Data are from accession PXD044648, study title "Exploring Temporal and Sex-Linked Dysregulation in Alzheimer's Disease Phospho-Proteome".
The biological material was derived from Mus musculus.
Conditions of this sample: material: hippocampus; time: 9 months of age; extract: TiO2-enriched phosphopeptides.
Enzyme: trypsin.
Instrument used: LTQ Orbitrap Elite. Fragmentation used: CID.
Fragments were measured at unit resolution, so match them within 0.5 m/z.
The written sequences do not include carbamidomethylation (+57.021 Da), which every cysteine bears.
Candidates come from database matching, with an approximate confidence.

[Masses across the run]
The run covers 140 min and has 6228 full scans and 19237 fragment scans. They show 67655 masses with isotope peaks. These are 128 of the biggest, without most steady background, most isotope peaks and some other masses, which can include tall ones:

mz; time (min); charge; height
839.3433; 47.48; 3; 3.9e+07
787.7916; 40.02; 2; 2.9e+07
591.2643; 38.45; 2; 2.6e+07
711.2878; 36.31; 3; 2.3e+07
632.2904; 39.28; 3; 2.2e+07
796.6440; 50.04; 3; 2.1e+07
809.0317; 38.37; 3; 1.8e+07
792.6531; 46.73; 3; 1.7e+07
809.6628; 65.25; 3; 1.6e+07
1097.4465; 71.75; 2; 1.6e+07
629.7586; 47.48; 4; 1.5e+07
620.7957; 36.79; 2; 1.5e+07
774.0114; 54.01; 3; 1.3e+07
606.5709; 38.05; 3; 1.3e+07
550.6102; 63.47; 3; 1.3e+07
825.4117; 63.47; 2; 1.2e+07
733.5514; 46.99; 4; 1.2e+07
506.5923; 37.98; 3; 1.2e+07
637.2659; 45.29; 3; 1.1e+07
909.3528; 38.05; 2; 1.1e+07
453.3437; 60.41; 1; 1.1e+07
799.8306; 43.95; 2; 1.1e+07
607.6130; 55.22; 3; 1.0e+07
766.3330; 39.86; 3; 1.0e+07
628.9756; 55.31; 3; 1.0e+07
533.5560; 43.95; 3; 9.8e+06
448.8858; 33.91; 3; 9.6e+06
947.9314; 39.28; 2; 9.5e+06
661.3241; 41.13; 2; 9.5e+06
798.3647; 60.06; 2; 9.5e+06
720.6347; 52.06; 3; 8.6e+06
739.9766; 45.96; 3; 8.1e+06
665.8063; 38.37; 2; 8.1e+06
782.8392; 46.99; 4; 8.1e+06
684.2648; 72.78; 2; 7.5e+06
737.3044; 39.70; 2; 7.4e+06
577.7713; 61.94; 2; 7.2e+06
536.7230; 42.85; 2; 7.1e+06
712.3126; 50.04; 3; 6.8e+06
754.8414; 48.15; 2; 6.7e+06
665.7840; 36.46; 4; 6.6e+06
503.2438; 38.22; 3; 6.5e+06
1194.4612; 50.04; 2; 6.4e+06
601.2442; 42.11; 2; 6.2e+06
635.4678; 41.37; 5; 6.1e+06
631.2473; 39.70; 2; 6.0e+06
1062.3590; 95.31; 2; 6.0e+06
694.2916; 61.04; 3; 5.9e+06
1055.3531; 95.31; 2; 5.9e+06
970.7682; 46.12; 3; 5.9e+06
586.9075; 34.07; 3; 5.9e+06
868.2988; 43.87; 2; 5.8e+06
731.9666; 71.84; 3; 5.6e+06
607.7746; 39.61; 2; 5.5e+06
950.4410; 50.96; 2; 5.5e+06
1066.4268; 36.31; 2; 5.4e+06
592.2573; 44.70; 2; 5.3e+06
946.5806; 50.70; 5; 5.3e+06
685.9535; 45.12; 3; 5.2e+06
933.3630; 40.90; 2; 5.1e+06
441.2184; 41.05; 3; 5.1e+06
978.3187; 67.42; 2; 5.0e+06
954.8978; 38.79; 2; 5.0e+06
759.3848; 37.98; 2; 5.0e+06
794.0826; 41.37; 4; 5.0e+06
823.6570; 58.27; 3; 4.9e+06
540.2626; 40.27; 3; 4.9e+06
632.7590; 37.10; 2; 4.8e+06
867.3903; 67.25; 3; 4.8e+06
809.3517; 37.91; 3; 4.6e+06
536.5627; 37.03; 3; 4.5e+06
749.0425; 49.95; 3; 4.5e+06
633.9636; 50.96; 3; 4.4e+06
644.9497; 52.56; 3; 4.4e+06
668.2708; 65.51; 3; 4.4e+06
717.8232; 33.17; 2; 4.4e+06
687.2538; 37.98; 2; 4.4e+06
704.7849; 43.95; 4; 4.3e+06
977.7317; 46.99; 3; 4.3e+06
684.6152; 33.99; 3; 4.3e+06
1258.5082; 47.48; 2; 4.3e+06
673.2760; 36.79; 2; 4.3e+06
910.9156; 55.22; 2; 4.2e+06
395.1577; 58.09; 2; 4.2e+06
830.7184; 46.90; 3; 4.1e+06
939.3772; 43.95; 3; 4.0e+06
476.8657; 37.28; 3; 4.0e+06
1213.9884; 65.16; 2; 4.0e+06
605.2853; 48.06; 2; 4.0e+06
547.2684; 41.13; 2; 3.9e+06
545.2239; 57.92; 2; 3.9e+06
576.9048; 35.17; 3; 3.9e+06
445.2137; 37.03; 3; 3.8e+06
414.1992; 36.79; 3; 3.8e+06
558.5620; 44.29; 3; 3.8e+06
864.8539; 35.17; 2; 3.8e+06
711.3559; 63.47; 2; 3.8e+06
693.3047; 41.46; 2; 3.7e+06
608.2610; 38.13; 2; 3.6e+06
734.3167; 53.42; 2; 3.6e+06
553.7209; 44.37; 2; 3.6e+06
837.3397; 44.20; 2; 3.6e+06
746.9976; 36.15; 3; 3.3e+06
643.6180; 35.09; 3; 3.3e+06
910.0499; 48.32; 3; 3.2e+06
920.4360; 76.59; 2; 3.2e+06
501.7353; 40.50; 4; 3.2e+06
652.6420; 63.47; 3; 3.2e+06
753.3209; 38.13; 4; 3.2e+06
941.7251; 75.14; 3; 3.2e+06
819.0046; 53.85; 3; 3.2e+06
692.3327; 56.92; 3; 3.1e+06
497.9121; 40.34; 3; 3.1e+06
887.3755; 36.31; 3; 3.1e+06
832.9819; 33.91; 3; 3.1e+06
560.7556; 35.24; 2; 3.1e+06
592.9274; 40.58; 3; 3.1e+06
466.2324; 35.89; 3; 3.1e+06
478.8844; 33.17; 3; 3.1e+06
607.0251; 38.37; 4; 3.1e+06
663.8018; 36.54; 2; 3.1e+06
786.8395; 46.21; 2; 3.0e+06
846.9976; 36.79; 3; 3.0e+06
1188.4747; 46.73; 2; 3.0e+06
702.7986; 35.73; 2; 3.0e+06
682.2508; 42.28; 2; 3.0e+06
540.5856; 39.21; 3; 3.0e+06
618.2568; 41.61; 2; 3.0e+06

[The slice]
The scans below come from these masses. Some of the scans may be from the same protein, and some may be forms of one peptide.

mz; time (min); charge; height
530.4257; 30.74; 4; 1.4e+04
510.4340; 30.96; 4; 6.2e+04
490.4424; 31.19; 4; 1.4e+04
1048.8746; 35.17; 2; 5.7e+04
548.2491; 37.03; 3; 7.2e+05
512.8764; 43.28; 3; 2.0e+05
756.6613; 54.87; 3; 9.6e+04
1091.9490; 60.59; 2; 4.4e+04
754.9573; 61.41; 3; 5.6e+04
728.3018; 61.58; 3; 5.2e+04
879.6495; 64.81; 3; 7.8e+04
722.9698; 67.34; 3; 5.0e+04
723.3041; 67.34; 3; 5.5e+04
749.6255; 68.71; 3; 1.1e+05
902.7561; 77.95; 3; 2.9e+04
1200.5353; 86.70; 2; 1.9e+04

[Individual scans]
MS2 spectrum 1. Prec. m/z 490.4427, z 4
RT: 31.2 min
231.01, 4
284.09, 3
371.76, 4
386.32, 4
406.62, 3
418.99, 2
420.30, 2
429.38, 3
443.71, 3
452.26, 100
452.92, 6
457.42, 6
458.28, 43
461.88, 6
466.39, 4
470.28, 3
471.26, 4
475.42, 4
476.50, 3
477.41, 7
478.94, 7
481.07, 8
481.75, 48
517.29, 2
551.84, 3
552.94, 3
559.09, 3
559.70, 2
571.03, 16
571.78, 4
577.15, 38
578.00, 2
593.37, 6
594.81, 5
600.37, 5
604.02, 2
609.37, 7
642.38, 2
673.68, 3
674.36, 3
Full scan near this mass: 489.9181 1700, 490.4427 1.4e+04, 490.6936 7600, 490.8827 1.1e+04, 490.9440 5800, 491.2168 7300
Fragment matches: {"284.09": "y2 +HK", "642.38": "y5 +KDD", "577.15": "y15^3", "231.01": "b2 +DD", "571.03": "y15-H2O^3"}
Possible identities:
  DDSHSAEDSEDEKDDHK - 99%
Protein: Nuclear ubiquitous casein and cyclin-dependent kinase substrate 1 (Nucks1, Q80XU3)

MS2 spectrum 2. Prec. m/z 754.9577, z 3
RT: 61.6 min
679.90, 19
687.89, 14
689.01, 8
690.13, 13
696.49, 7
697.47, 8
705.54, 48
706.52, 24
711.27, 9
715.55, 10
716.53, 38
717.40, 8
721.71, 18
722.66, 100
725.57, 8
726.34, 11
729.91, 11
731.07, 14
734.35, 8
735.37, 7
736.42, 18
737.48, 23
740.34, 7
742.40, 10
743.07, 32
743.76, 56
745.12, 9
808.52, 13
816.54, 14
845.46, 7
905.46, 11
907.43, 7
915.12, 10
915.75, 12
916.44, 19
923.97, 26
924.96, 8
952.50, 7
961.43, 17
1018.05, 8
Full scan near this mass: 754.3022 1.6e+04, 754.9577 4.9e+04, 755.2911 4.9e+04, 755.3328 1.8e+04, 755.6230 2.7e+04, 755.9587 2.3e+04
Fragment matches: {"679.90": "y11^2", "736.42": "y12^2 +L", "808.52": "y14^2 +SG", "915.75": "y16^2 +SQ", "905.46": "b9", "687.89": "b13^2", "722.66": "precursor-H3PO4^3"}
Possible identities:
  GDM[Oxidation]ISQSGLS[Phospho]NSTESLDS[Phospho]MK - 25%
  GDM[Oxidation]ISQSGLS[Phospho]NSTES[Phospho]LDSMK - 20%
  GDM[Oxidation]ISQSGLSNS[Phospho]TESLDS[Phospho]MK - 10%
  GDM[Oxidation]ISQSGLSNS[Phospho]TES[Phospho]LDSMK - 10%
Protein: Disks large-associated protein 1 (Dlgap1, Q9D415), if the peptide is right

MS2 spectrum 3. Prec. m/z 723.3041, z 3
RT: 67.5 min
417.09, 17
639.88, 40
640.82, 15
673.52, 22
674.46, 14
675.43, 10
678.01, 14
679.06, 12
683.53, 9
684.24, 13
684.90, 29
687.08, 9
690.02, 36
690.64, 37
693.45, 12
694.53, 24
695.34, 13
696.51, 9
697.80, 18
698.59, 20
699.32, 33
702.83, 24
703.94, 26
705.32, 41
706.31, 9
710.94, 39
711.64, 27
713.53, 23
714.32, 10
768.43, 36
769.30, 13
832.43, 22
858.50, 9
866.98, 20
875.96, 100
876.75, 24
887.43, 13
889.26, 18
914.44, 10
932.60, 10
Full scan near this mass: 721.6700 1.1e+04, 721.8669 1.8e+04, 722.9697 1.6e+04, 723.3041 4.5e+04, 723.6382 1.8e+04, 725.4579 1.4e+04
Fragment matches: {"768.43": "y14^2", "832.43": "y15^2 +Q", "875.96": "y16^2 +S", "932.60": "y17^2 +I", "417.09": "b4", "639.88": "y11^2 or b13^2", "889.26": "y7 or b9", "690.64": "precursor-H3PO4^3"}
Possible identities:
  GDMISQSGLSNSTESLDS[Phospho]MK with an M+1 precursor - 20%
  GDMISQSGLSNS[Phospho]TESLDSMK with an M+1 precursor - 20%
  GDMISQSGLS[Phospho]NSTESLDSMK with an M+1 precursor - 15%
  GDMISQSGLSNST[Phospho]ESLDSMK with an M+1 precursor - 15%
Protein: Disks large-associated protein 1 (Dlgap1, Q9D415), if the peptide is right

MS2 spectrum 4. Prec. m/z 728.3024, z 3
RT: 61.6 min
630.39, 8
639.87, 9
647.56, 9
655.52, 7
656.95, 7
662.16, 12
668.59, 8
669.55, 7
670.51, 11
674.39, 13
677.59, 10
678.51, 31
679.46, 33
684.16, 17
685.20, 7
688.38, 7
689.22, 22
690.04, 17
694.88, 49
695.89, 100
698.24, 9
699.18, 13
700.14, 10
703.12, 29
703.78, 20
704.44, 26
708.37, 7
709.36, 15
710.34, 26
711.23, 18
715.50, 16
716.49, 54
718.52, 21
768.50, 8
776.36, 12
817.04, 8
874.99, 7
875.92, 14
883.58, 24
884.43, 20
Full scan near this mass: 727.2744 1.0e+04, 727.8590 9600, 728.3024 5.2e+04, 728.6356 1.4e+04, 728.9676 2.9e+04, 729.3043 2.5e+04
Fragment matches: {"689.22": "y5", "639.87": "b13^2", "655.52": "y12-H3PO4^2", "704.44": "y12^2 or b14^2", "776.36": "y6 or b8", "695.89": "precursor-H3PO4^3"}
Possible identities:
  GDMISQSGLSNSTESLDS[Phospho]M[Oxidation]K - 35%
  GDM[Oxidation]ISQSGLSNSTESLDS[Phospho]MK - 20%
  GDMISQSGLSNSTES[Phospho]LDSM[Oxidation]K - 15%
  GDMISQSGLS[Phospho]NSTESLDSM[Oxidation]K - 5%
Protein: Disks large-associated protein 1 (Dlgap1, Q9D415), if the peptide is right

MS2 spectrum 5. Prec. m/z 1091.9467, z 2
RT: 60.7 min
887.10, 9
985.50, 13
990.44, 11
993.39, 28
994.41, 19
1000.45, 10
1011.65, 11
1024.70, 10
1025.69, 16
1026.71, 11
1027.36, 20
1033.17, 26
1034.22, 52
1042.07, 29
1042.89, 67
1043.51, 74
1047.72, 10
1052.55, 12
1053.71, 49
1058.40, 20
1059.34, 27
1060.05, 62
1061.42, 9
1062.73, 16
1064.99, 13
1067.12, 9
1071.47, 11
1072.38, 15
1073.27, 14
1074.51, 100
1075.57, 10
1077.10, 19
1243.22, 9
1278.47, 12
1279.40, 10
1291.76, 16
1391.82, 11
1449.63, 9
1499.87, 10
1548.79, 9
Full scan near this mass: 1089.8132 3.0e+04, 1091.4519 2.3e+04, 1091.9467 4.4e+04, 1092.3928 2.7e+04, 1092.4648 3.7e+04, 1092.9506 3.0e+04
Fragment matches: {"990.44": "y8", "1278.47": "y11 +SNS", "1059.34": "y9-H2O", "1042.89": "precursor-H3PO4^2", "1279.40": "y11 isotope"}
Possible identities:
  GDM[Oxidation]ISQSGLSNSTES[Phospho]LDSMK - 25%
  GDM[Oxidation]ISQSGLSNSTESLDS[Phospho]MK - 15%
  GDM[Oxidation]ISQSGLSNST[Phospho]ESLDSMK - 10%
Protein: Disks large-associated protein 1 (Dlgap1, Q9D415), if the peptide is right

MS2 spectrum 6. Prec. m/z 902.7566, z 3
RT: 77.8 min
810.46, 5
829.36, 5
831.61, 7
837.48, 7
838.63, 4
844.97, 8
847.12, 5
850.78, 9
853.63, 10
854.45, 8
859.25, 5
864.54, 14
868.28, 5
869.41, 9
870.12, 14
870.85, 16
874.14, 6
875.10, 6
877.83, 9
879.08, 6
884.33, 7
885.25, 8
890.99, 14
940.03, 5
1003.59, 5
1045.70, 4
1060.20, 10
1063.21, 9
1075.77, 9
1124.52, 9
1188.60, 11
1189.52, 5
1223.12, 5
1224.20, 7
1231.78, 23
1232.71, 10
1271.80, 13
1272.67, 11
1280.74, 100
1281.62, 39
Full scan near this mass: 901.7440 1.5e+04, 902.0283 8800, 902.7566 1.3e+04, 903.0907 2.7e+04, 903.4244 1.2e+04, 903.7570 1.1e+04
Fragment matches: {"829.36": "y7", "1045.70": "y18^2", "810.46": "b14^2", "875.10": "b15^2 +E", "1003.59": "b17^2 +EQ", "1060.20": "b18^2 +L", "1124.52": "b19^2 +E", "1188.60": "b20^2 +Q", "1224.20": "b21^2 +A", "1280.74": "b22^2 +I", "1075.77": "b19-H3PO4^2", "1231.78": "b22-H3PO4^2", "1271.80": "b22-H2O^2", "870.12": "precursor-H3PO4^3"}
Possible identities:
  RVPS[Phospho]PVSSEDDLQEEEQLEQAIK - 60%
  RVPSPVSS[Phospho]EDDLQEEEQLEQAIK - 15%
  RVPSPVS[Phospho]SEDDLQEEEQLEQAIK - 15%
Protein: Secretogranin-2 (Scg2, Q03517)

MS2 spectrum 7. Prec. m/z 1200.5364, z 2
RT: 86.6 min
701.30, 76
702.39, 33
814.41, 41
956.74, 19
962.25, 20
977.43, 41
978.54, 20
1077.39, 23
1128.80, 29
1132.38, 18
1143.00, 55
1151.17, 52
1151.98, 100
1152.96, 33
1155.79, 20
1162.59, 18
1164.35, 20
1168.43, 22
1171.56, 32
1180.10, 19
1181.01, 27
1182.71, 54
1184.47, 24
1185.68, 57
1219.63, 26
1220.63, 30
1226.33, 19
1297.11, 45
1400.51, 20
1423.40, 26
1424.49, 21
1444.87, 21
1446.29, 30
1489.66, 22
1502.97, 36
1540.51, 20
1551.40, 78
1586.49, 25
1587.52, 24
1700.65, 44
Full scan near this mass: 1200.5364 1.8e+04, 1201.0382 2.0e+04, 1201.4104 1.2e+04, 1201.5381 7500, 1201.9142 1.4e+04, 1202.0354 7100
Fragment matches: {"701.30": "y6", "814.41": "y7 +I", "977.43": "y8 +Y", "1219.63": "y10 +EI", "1423.40": "b13", "1586.49": "b14 +Y", "1164.35": "b11-NH3", "1151.98": "precursor-H3PO4^2", "702.39": "y6 isotope", "978.54": "y8 isotope", "1424.49": "b13 isotope", "1587.52": "b14 isotope"}
Possible identities:
  [Gln->pyro-Glu]-QNS[Phospho]ATESAESIEIYIPEAQTR - 20%
  [Gln->pyro-Glu]-QNSATES[Phospho]AESIEIYIPEAQTR - 20%
  [Gln->pyro-Glu]-QNSATESAES[Phospho]IEIYIPEAQTR - 15%
  [Gln->pyro-Glu]-QNSAT[Phospho]ESAESIEIYIPEAQTR - 10%
Protein: Disks large-associated protein 1 (Dlgap1, Q9D415), if the peptide is right

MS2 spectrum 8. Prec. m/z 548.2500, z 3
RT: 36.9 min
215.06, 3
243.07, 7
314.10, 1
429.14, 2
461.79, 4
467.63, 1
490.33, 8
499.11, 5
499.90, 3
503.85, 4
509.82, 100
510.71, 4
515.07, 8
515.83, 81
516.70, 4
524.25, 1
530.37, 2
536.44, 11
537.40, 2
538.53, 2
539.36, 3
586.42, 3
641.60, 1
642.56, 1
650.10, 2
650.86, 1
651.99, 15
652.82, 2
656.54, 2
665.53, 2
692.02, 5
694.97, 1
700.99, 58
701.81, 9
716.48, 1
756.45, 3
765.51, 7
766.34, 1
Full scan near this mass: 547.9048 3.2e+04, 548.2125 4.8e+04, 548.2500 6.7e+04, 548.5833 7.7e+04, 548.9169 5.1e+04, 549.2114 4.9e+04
Fragment matches: {"429.14": "y3 +DS[Phospho]K", "700.99": "y11^2", "765.51": "y12^2 +E", "243.07": "b2 +IE", "651.99": "y11-H3PO4^2", "515.83": "precursor-H3PO4^3"}
Possible identities:
  IETQTQEEVRDS[Phospho]K - 60%
  IETQT[Phospho]QEEVRDSK - 35%
Protein: Secretogranin-2 (Scg2, Q03517)

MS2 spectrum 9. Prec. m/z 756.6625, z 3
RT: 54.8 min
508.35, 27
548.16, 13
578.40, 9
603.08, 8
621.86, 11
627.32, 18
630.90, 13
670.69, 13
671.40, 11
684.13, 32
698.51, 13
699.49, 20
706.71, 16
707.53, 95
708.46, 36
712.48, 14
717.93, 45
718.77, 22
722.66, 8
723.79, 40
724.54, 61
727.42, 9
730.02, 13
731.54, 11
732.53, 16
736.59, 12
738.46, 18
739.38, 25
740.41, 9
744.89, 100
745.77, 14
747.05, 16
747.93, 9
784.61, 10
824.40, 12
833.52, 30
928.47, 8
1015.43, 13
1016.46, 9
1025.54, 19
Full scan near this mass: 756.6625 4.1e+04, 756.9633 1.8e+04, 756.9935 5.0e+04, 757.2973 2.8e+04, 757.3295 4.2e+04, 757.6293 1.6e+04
Fragment matches: {"670.69": "y12^2", "727.42": "y13^2 +I", "833.52": "y15^2 +PD", "603.08": "b6", "928.47": "b9 +PDI", "1015.43": "b10 +S", "508.35": "b10^2", "578.40": "y11-H3PO4^2 or b12-H2O^2", "784.61": "y15-H3PO4^2 or y14^2", "723.79": "precursor-H3PO4^3", "1016.46": "b10 isotope"}
Possible identities:
  SLSNSNPDISGTPTS[Phospho]PDDEVR - 45%
  SLSNSNPDISGT[Phospho]PTSPDDEVR - 20%
  SLSNSNPDIS[Phospho]GTPTSPDDEVR - 15%
Protein: Dedicator of cytokinesis protein 7 (Dock7, Q8R1A4)

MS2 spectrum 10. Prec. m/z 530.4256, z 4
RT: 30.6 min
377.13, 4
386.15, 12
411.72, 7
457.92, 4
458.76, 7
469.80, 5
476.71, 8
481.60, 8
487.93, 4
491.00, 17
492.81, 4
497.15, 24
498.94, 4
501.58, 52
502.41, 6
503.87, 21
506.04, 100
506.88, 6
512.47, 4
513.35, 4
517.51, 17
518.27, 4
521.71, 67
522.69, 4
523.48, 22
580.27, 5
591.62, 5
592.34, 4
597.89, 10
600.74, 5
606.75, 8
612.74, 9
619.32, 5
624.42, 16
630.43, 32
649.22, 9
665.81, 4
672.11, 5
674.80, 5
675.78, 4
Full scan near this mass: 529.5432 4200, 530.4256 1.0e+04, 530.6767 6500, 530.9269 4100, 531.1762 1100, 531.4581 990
Fragment matches: {"386.15": "y6^2", "649.22": "y10^2", "630.43": "y15^3", "612.74": "b15^3", "497.15": "y4-NH3", "503.87": "b9-H3PO4^2", "506.04": "precursor-H3PO4^4"}
Possible identities:
  DDS[Phospho]HSAEDS[Phospho]EDEKDDHK - 45%
  DDSHS[Phospho]AEDS[Phospho]EDEKDDHK - 40%
Protein: Nuclear ubiquitous casein and cyclin-dependent kinase substrate 1 (Nucks1, Q80XU3)

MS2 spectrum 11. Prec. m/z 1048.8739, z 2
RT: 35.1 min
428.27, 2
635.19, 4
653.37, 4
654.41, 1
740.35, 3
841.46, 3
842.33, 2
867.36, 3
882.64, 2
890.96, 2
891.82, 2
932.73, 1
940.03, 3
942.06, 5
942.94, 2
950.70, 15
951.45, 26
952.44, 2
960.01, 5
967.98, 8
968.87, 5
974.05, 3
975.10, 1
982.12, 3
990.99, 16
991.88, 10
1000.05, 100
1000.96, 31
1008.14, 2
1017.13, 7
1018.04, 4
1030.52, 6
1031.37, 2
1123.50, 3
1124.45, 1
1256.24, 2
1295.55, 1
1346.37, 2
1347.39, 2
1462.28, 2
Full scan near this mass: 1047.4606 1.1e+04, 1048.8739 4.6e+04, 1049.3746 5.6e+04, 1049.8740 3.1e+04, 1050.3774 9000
Fragment matches: {"428.27": "y4", "653.37": "y6 +PK", "841.46": "y8 +TS", "1123.50": "y10 +S[Phospho]D", "940.03": "y17^2", "635.19": "b6", "1256.24": "b11", "1346.37": "b13-H3PO4", "1000.05": "precursor-H3PO4^2", "654.41": "y6 isotope", "1124.45": "y10 isotope"}
Possible identities:
  AM[Oxidation]GDEDS[Phospho]GDS[Phospho]DTSPKPSPK - 80%
  AM[Oxidation]GDEDS[Phospho]GDSDTS[Phospho]PKPSPK - 5%
Protein: Disks large-associated protein 1 (Dlgap1, Q9D415)

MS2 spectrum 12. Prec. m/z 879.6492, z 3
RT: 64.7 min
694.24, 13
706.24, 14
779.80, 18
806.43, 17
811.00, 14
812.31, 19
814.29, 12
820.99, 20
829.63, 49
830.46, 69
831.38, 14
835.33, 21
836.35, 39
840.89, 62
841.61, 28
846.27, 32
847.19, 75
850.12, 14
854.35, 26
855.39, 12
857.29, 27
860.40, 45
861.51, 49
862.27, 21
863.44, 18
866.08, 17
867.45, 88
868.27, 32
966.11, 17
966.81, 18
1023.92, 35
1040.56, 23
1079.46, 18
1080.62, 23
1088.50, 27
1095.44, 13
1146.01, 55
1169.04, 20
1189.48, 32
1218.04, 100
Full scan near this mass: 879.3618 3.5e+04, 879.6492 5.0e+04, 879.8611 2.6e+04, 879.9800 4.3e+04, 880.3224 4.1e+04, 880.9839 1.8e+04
Fragment matches: {"836.35": "y14^2", "966.81": "y16^2 +FL", "1023.92": "y17^2 +D", "1088.50": "y18^2 +E", "1146.01": "y19^2 +D", "1189.48": "y20^2 +S", "1218.04": "y21^2 +G", "841.61": "y22^3 +S", "1169.04": "y21-H3PO4^2", "706.24": "b7 or y12^2", "1079.46": "b10-H2O or y18-H2O^2", "847.19": "precursor-H3PO4^3"}
Possible identities:
  DSGSDEDFLMEDDDDSDYGSS[Phospho]KK - 25%
  DSGSDEDFLMEDDDDSDYGS[Phospho]SKK - 25%
  DSGSDEDFLMEDDDDS[Phospho]DYGSSKK - 20%
  DSGSDEDFLMEDDDDSDY[Phospho]GSSKK - 15%
Protein: Nuclear ubiquitous casein and cyclin-dependent kinase substrate 1 (Nucks1, Q80XU3)

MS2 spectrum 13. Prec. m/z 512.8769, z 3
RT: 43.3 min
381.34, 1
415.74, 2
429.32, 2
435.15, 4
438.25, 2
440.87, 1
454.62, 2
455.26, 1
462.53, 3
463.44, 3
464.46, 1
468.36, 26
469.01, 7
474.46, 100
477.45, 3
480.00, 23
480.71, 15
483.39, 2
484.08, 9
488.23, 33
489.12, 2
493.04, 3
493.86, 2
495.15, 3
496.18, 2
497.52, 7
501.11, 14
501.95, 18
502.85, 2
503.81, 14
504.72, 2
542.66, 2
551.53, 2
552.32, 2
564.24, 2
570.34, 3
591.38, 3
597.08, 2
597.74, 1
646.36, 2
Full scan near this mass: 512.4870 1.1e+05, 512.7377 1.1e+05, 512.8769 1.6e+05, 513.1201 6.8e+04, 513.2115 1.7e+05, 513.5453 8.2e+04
Fragment matches: {"435.15": "y3 +MER", "564.24": "y4 +E", "591.38": "b6", "438.25": "b9-H3PO4^2", "501.95": "y9-H3PO4^2 or y8^2", "480.71": "precursor-H3PO4^3"}
Possible identities:
  EHLGPGSS[Phospho]QEMER - 55%
  EHLGPGS[Phospho]SQEMER - 35%
Protein: Secretogranin-2 (Scg2, Q03517)

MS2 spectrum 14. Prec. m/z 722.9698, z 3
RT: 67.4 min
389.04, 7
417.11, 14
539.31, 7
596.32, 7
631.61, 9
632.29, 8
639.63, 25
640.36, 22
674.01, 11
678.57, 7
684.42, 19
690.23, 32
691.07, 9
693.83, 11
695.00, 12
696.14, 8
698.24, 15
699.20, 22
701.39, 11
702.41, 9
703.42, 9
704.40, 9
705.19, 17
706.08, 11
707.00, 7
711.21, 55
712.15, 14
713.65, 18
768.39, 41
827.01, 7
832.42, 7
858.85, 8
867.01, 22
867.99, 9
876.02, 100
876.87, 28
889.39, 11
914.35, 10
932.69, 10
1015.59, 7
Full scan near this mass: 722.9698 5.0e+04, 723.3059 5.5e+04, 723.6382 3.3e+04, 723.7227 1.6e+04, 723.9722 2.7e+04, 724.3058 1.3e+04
Fragment matches: {"539.31": "y9^2", "596.32": "y10^2 +N", "768.39": "y14^2", "832.42": "y15^2 +Q", "876.02": "y16^2 +S", "932.69": "y17^2 +I", "417.11": "b4", "632.29": "b6 +SQ", "704.40": "b14^2", "827.01": "y16-H3PO4^2", "867.01": "y16-H2O^2", "639.63": "y11^2 or b13^2", "889.39": "y7 or b9", "690.23": "precursor-H3PO4^3"}
Possible identities:
  GDMISQSGLSNSTESLDS[Phospho]MK - 30%
  GDMISQSGLSNSTES[Phospho]LDSMK - 25%
  GDMISQSGLSNS[Phospho]TESLDSMK - 20%
  GDMISQSGLSNST[Phospho]ESLDSMK - 10%
Protein: Disks large-associated protein 1 (Dlgap1, Q9D415)

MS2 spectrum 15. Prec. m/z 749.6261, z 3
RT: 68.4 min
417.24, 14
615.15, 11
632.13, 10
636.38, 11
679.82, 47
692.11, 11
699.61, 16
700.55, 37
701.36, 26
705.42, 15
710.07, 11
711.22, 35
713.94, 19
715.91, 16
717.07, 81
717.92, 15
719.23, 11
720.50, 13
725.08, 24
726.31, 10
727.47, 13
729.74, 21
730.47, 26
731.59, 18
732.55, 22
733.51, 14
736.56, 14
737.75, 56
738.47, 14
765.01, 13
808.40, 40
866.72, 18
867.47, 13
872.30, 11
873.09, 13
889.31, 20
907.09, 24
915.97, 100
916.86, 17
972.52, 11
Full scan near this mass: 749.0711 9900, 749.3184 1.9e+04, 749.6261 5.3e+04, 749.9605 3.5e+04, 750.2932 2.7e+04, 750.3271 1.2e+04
Fragment matches: {"636.38": "y10^2", "679.82": "y11^2 +S", "736.56": "y12^2 +L", "765.01": "y13^2 +G", "808.40": "y14^2 +S", "915.97": "y16^2 +SQ", "417.24": "b4", "632.13": "b6 +SQ", "719.23": "b7 +S", "889.31": "b9 +GL", "715.91": "y13-H3PO4^2", "615.15": "b6-NH3", "872.30": "y15^2 or b9-NH3", "972.52": "y17^2 or y8-H3PO4", "717.07": "precursor-H3PO4^3"}
Possible identities:
  GDMISQSGLSNSTES[Phospho]LDS[Phospho]MK - 30%
  GDMISQSGLSNS[Phospho]TESLDS[Phospho]MK - 10%
  GDMISQSGLS[Phospho]NSTESLDS[Phospho]MK - 10%
  GDMISQSGLS[Phospho]NS[Phospho]TESLDSMK - 10%
Protein: Disks large-associated protein 1 (Dlgap1, Q9D415), if the peptide is right

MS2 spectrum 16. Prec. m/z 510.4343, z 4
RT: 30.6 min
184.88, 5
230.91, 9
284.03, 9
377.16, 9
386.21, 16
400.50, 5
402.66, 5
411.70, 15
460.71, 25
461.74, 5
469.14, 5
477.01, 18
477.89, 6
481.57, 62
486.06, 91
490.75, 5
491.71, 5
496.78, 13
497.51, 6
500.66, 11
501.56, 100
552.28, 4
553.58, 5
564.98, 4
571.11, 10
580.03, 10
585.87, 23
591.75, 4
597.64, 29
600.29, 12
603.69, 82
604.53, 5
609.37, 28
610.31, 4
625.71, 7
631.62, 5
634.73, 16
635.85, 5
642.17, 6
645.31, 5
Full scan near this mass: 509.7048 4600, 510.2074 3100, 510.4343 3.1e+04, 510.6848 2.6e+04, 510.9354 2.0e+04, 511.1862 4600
Fragment matches: {"284.03": "y2 +HK", "642.17": "y5 +KDD", "386.21": "y6^2 +E", "609.37": "y10^2", "603.69": "y15^3", "230.91": "b2 +DD", "411.70": "b7^2", "469.14": "b8^2 +D", "634.73": "b11^2 +SED", "600.29": "y10-H2O^2", "585.87": "b11-H3PO4^2 or b15^3", "486.06": "precursor-H3PO4^4"}
Possible identities:
  DDSHS[Phospho]AEDSEDEKDDHK - 40%
  DDS[Phospho]HSAEDSEDEKDDHK - 40%
  DDSHSAEDS[Phospho]EDEKDDHK - 5%
Protein: Nuclear ubiquitous casein and cyclin-dependent kinase substrate 1 (Nucks1, Q80XU3)

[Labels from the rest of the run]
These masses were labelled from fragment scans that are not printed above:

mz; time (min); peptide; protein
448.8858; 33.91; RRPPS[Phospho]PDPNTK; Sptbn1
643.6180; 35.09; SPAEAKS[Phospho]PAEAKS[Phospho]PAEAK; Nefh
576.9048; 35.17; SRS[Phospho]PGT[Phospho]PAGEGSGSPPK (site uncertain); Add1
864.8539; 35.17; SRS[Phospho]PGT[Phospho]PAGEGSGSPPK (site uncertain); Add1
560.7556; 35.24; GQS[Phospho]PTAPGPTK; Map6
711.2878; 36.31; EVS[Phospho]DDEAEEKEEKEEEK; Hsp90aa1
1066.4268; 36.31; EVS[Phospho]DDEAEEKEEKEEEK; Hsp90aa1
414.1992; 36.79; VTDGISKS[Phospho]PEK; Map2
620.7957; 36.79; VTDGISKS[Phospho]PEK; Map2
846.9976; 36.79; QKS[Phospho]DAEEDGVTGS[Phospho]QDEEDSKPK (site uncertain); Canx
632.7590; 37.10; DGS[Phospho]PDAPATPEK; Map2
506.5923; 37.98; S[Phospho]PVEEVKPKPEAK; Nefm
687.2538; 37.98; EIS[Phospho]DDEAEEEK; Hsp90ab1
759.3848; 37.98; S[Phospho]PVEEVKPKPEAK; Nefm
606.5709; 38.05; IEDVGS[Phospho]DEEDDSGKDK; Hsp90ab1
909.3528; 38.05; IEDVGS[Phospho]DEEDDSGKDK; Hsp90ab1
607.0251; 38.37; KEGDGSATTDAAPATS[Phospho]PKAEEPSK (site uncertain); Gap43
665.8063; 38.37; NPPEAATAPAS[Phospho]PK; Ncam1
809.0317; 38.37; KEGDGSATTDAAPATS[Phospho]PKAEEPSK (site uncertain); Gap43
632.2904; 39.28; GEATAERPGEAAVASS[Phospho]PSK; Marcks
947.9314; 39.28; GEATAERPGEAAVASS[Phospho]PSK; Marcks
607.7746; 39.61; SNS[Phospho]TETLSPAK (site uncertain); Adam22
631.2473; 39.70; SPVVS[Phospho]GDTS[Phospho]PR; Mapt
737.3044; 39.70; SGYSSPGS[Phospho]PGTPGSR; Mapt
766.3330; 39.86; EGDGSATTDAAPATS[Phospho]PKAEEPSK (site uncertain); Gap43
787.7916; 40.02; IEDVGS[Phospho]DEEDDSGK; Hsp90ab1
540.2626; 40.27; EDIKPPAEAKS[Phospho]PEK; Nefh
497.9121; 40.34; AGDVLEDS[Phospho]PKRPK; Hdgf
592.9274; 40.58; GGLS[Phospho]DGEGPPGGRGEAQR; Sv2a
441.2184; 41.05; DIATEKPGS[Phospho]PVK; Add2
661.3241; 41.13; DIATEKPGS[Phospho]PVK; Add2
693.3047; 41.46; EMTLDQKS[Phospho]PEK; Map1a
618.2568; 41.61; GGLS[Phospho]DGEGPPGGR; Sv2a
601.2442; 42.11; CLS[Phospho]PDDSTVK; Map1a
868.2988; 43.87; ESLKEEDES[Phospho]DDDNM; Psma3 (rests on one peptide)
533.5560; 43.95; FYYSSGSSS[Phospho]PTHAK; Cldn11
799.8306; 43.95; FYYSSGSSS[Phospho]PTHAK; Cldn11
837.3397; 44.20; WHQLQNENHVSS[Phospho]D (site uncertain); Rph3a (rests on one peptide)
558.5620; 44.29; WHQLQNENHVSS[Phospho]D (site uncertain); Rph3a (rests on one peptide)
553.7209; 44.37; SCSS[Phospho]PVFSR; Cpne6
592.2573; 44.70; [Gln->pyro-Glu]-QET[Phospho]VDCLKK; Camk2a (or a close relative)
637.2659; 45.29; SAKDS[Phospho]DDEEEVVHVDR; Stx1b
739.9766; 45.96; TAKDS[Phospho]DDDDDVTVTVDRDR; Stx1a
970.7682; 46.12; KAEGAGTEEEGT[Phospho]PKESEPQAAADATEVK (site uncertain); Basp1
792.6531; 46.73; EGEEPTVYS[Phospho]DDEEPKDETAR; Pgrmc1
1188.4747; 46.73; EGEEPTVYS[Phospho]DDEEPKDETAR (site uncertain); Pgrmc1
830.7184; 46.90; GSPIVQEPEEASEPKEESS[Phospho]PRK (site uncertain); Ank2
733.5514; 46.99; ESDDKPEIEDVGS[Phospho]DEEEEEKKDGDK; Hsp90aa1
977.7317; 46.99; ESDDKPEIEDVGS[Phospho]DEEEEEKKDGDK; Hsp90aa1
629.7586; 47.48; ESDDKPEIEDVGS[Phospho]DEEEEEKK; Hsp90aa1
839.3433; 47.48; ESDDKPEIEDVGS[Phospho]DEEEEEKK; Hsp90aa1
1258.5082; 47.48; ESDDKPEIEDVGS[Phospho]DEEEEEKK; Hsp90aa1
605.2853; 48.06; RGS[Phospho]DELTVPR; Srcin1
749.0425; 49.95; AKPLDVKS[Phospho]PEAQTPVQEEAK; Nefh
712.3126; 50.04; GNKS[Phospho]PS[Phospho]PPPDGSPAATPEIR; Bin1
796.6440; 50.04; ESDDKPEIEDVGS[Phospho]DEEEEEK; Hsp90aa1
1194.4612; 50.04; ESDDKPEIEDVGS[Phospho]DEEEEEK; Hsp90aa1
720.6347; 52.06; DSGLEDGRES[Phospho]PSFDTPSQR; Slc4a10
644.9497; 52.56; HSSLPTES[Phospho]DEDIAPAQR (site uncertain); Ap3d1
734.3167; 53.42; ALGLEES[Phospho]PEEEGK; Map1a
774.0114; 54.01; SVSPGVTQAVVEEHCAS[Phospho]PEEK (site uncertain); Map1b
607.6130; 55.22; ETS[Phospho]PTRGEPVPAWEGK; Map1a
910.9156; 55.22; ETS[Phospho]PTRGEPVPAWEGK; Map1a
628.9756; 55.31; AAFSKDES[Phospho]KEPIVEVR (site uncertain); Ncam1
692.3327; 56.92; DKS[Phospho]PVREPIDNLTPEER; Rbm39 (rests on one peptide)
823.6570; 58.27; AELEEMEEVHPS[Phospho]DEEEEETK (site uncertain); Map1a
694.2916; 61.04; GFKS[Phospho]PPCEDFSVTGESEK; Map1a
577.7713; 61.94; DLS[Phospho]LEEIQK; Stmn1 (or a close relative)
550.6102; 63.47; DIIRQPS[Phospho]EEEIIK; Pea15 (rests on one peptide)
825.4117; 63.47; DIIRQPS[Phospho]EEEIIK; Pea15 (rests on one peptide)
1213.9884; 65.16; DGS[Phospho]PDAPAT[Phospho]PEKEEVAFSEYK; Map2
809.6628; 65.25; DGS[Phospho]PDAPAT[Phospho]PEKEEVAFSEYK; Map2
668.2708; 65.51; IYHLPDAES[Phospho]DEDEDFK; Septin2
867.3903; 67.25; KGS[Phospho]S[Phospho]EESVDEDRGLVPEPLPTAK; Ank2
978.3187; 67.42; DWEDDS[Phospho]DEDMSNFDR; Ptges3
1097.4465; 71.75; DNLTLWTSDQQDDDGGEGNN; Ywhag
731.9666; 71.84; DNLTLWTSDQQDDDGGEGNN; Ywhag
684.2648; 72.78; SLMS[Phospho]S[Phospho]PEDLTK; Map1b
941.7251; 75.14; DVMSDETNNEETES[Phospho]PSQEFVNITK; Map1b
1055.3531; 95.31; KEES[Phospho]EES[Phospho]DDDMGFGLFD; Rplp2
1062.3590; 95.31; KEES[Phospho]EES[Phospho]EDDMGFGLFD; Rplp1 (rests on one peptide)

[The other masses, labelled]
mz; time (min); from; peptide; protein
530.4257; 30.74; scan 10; DDS[Phospho]HSAEDS[Phospho]EDEKDDHK (site uncertain); Nucks1
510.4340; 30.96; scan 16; DDSHS[Phospho]AEDSEDEKDDHK (site uncertain); Nucks1
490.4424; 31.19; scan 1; DDSHSAEDSEDEKDDHK; Nucks1
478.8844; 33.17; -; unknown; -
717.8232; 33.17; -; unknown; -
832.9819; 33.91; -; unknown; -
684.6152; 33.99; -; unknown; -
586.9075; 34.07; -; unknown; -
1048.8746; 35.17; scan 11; AM[Oxidation]GDEDS[Phospho]GDS[Phospho]DTSPKPSPK (site uncertain); Dlgap1
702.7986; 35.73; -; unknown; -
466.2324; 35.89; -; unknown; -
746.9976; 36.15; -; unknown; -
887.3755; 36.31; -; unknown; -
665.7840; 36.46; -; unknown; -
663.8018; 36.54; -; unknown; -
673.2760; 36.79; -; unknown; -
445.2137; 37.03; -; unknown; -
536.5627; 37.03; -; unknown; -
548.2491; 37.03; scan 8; IETQTQEEVRDS[Phospho]K (site uncertain); Scg2
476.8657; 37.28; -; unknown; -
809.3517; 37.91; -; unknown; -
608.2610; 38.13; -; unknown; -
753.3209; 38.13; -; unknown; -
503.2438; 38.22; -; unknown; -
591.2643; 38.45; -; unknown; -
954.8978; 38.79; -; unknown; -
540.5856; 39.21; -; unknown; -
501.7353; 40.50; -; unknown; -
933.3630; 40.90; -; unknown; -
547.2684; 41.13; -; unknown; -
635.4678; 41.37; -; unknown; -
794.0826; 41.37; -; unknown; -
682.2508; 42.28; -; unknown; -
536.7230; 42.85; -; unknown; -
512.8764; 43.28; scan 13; EHLGPGSS[Phospho]QEMER (site uncertain); Scg2
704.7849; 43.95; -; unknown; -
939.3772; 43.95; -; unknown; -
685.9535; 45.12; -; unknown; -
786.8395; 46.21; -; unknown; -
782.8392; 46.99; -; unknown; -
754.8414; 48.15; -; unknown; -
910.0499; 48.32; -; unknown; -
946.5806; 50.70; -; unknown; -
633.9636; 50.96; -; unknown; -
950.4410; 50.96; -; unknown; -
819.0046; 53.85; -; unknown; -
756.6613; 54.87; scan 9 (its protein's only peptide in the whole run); SLSNSNPDISGTPTS[Phospho]PDDEVR (site uncertain); Dock7 (rests on one peptide)
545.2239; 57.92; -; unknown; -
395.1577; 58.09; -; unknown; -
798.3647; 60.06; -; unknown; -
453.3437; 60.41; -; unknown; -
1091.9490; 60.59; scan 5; GDM[Oxidation]ISQSGLSNSTES[Phospho]LDSMK (only a guess); Dlgap1, if the peptide is right
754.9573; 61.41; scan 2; GDM[Oxidation]ISQSGLS[Phospho]NSTESLDS[Phospho]MK (only a guess); Dlgap1, if the peptide is right
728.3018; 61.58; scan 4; GDMISQSGLSNSTESLDS[Phospho]M[Oxidation]K (only a guess); Dlgap1, if the peptide is right
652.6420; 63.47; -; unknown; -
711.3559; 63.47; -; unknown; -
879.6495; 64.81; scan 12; DSGSDEDFLMEDDDDSDYGSS[Phospho]KK (site uncertain); Nucks1
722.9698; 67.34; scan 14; GDMISQSGLSNSTESLDS[Phospho]MK (site uncertain); Dlgap1
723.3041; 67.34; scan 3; GDMISQSGLSNSTESLDS[Phospho]MK with an M+1 precursor (only a guess); Dlgap1, if the peptide is right
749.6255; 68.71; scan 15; GDMISQSGLSNSTES[Phospho]LDS[Phospho]MK (only a guess); Dlgap1, if the peptide is right
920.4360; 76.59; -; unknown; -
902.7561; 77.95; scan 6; RVPS[Phospho]PVSSEDDLQEEEQLEQAIK (site uncertain); Scg2
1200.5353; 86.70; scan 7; [Gln->pyro-Glu]-QNS[Phospho]ATESAESIEIYIPEAQTR (only a guess); Dlgap1, if the peptide is right

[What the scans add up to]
- Scans 1, 10, 12 and 16: 2 peptides of Nuclear ubiquitous casein and cyclin-dependent kinase substrate 1 (Nucks1, Q80XU3). These scans cover residues 71-87 and 129-151 of its 234 residues.
- Scans 6, 8 and 13: 3 peptides of Secretogranin-2 (Scg2, Q03517). These scans cover residues 259-271 and 526-561 of its 617 residues.
- Scans 11 and 14: 2 peptides of Disks large-associated protein 1 (Dlgap1, Q9D415). These scans cover residues 356-374 and 594-613 of its 992 residues. Scans 2, 3, 4, 5, 7 and 15 may belong here too.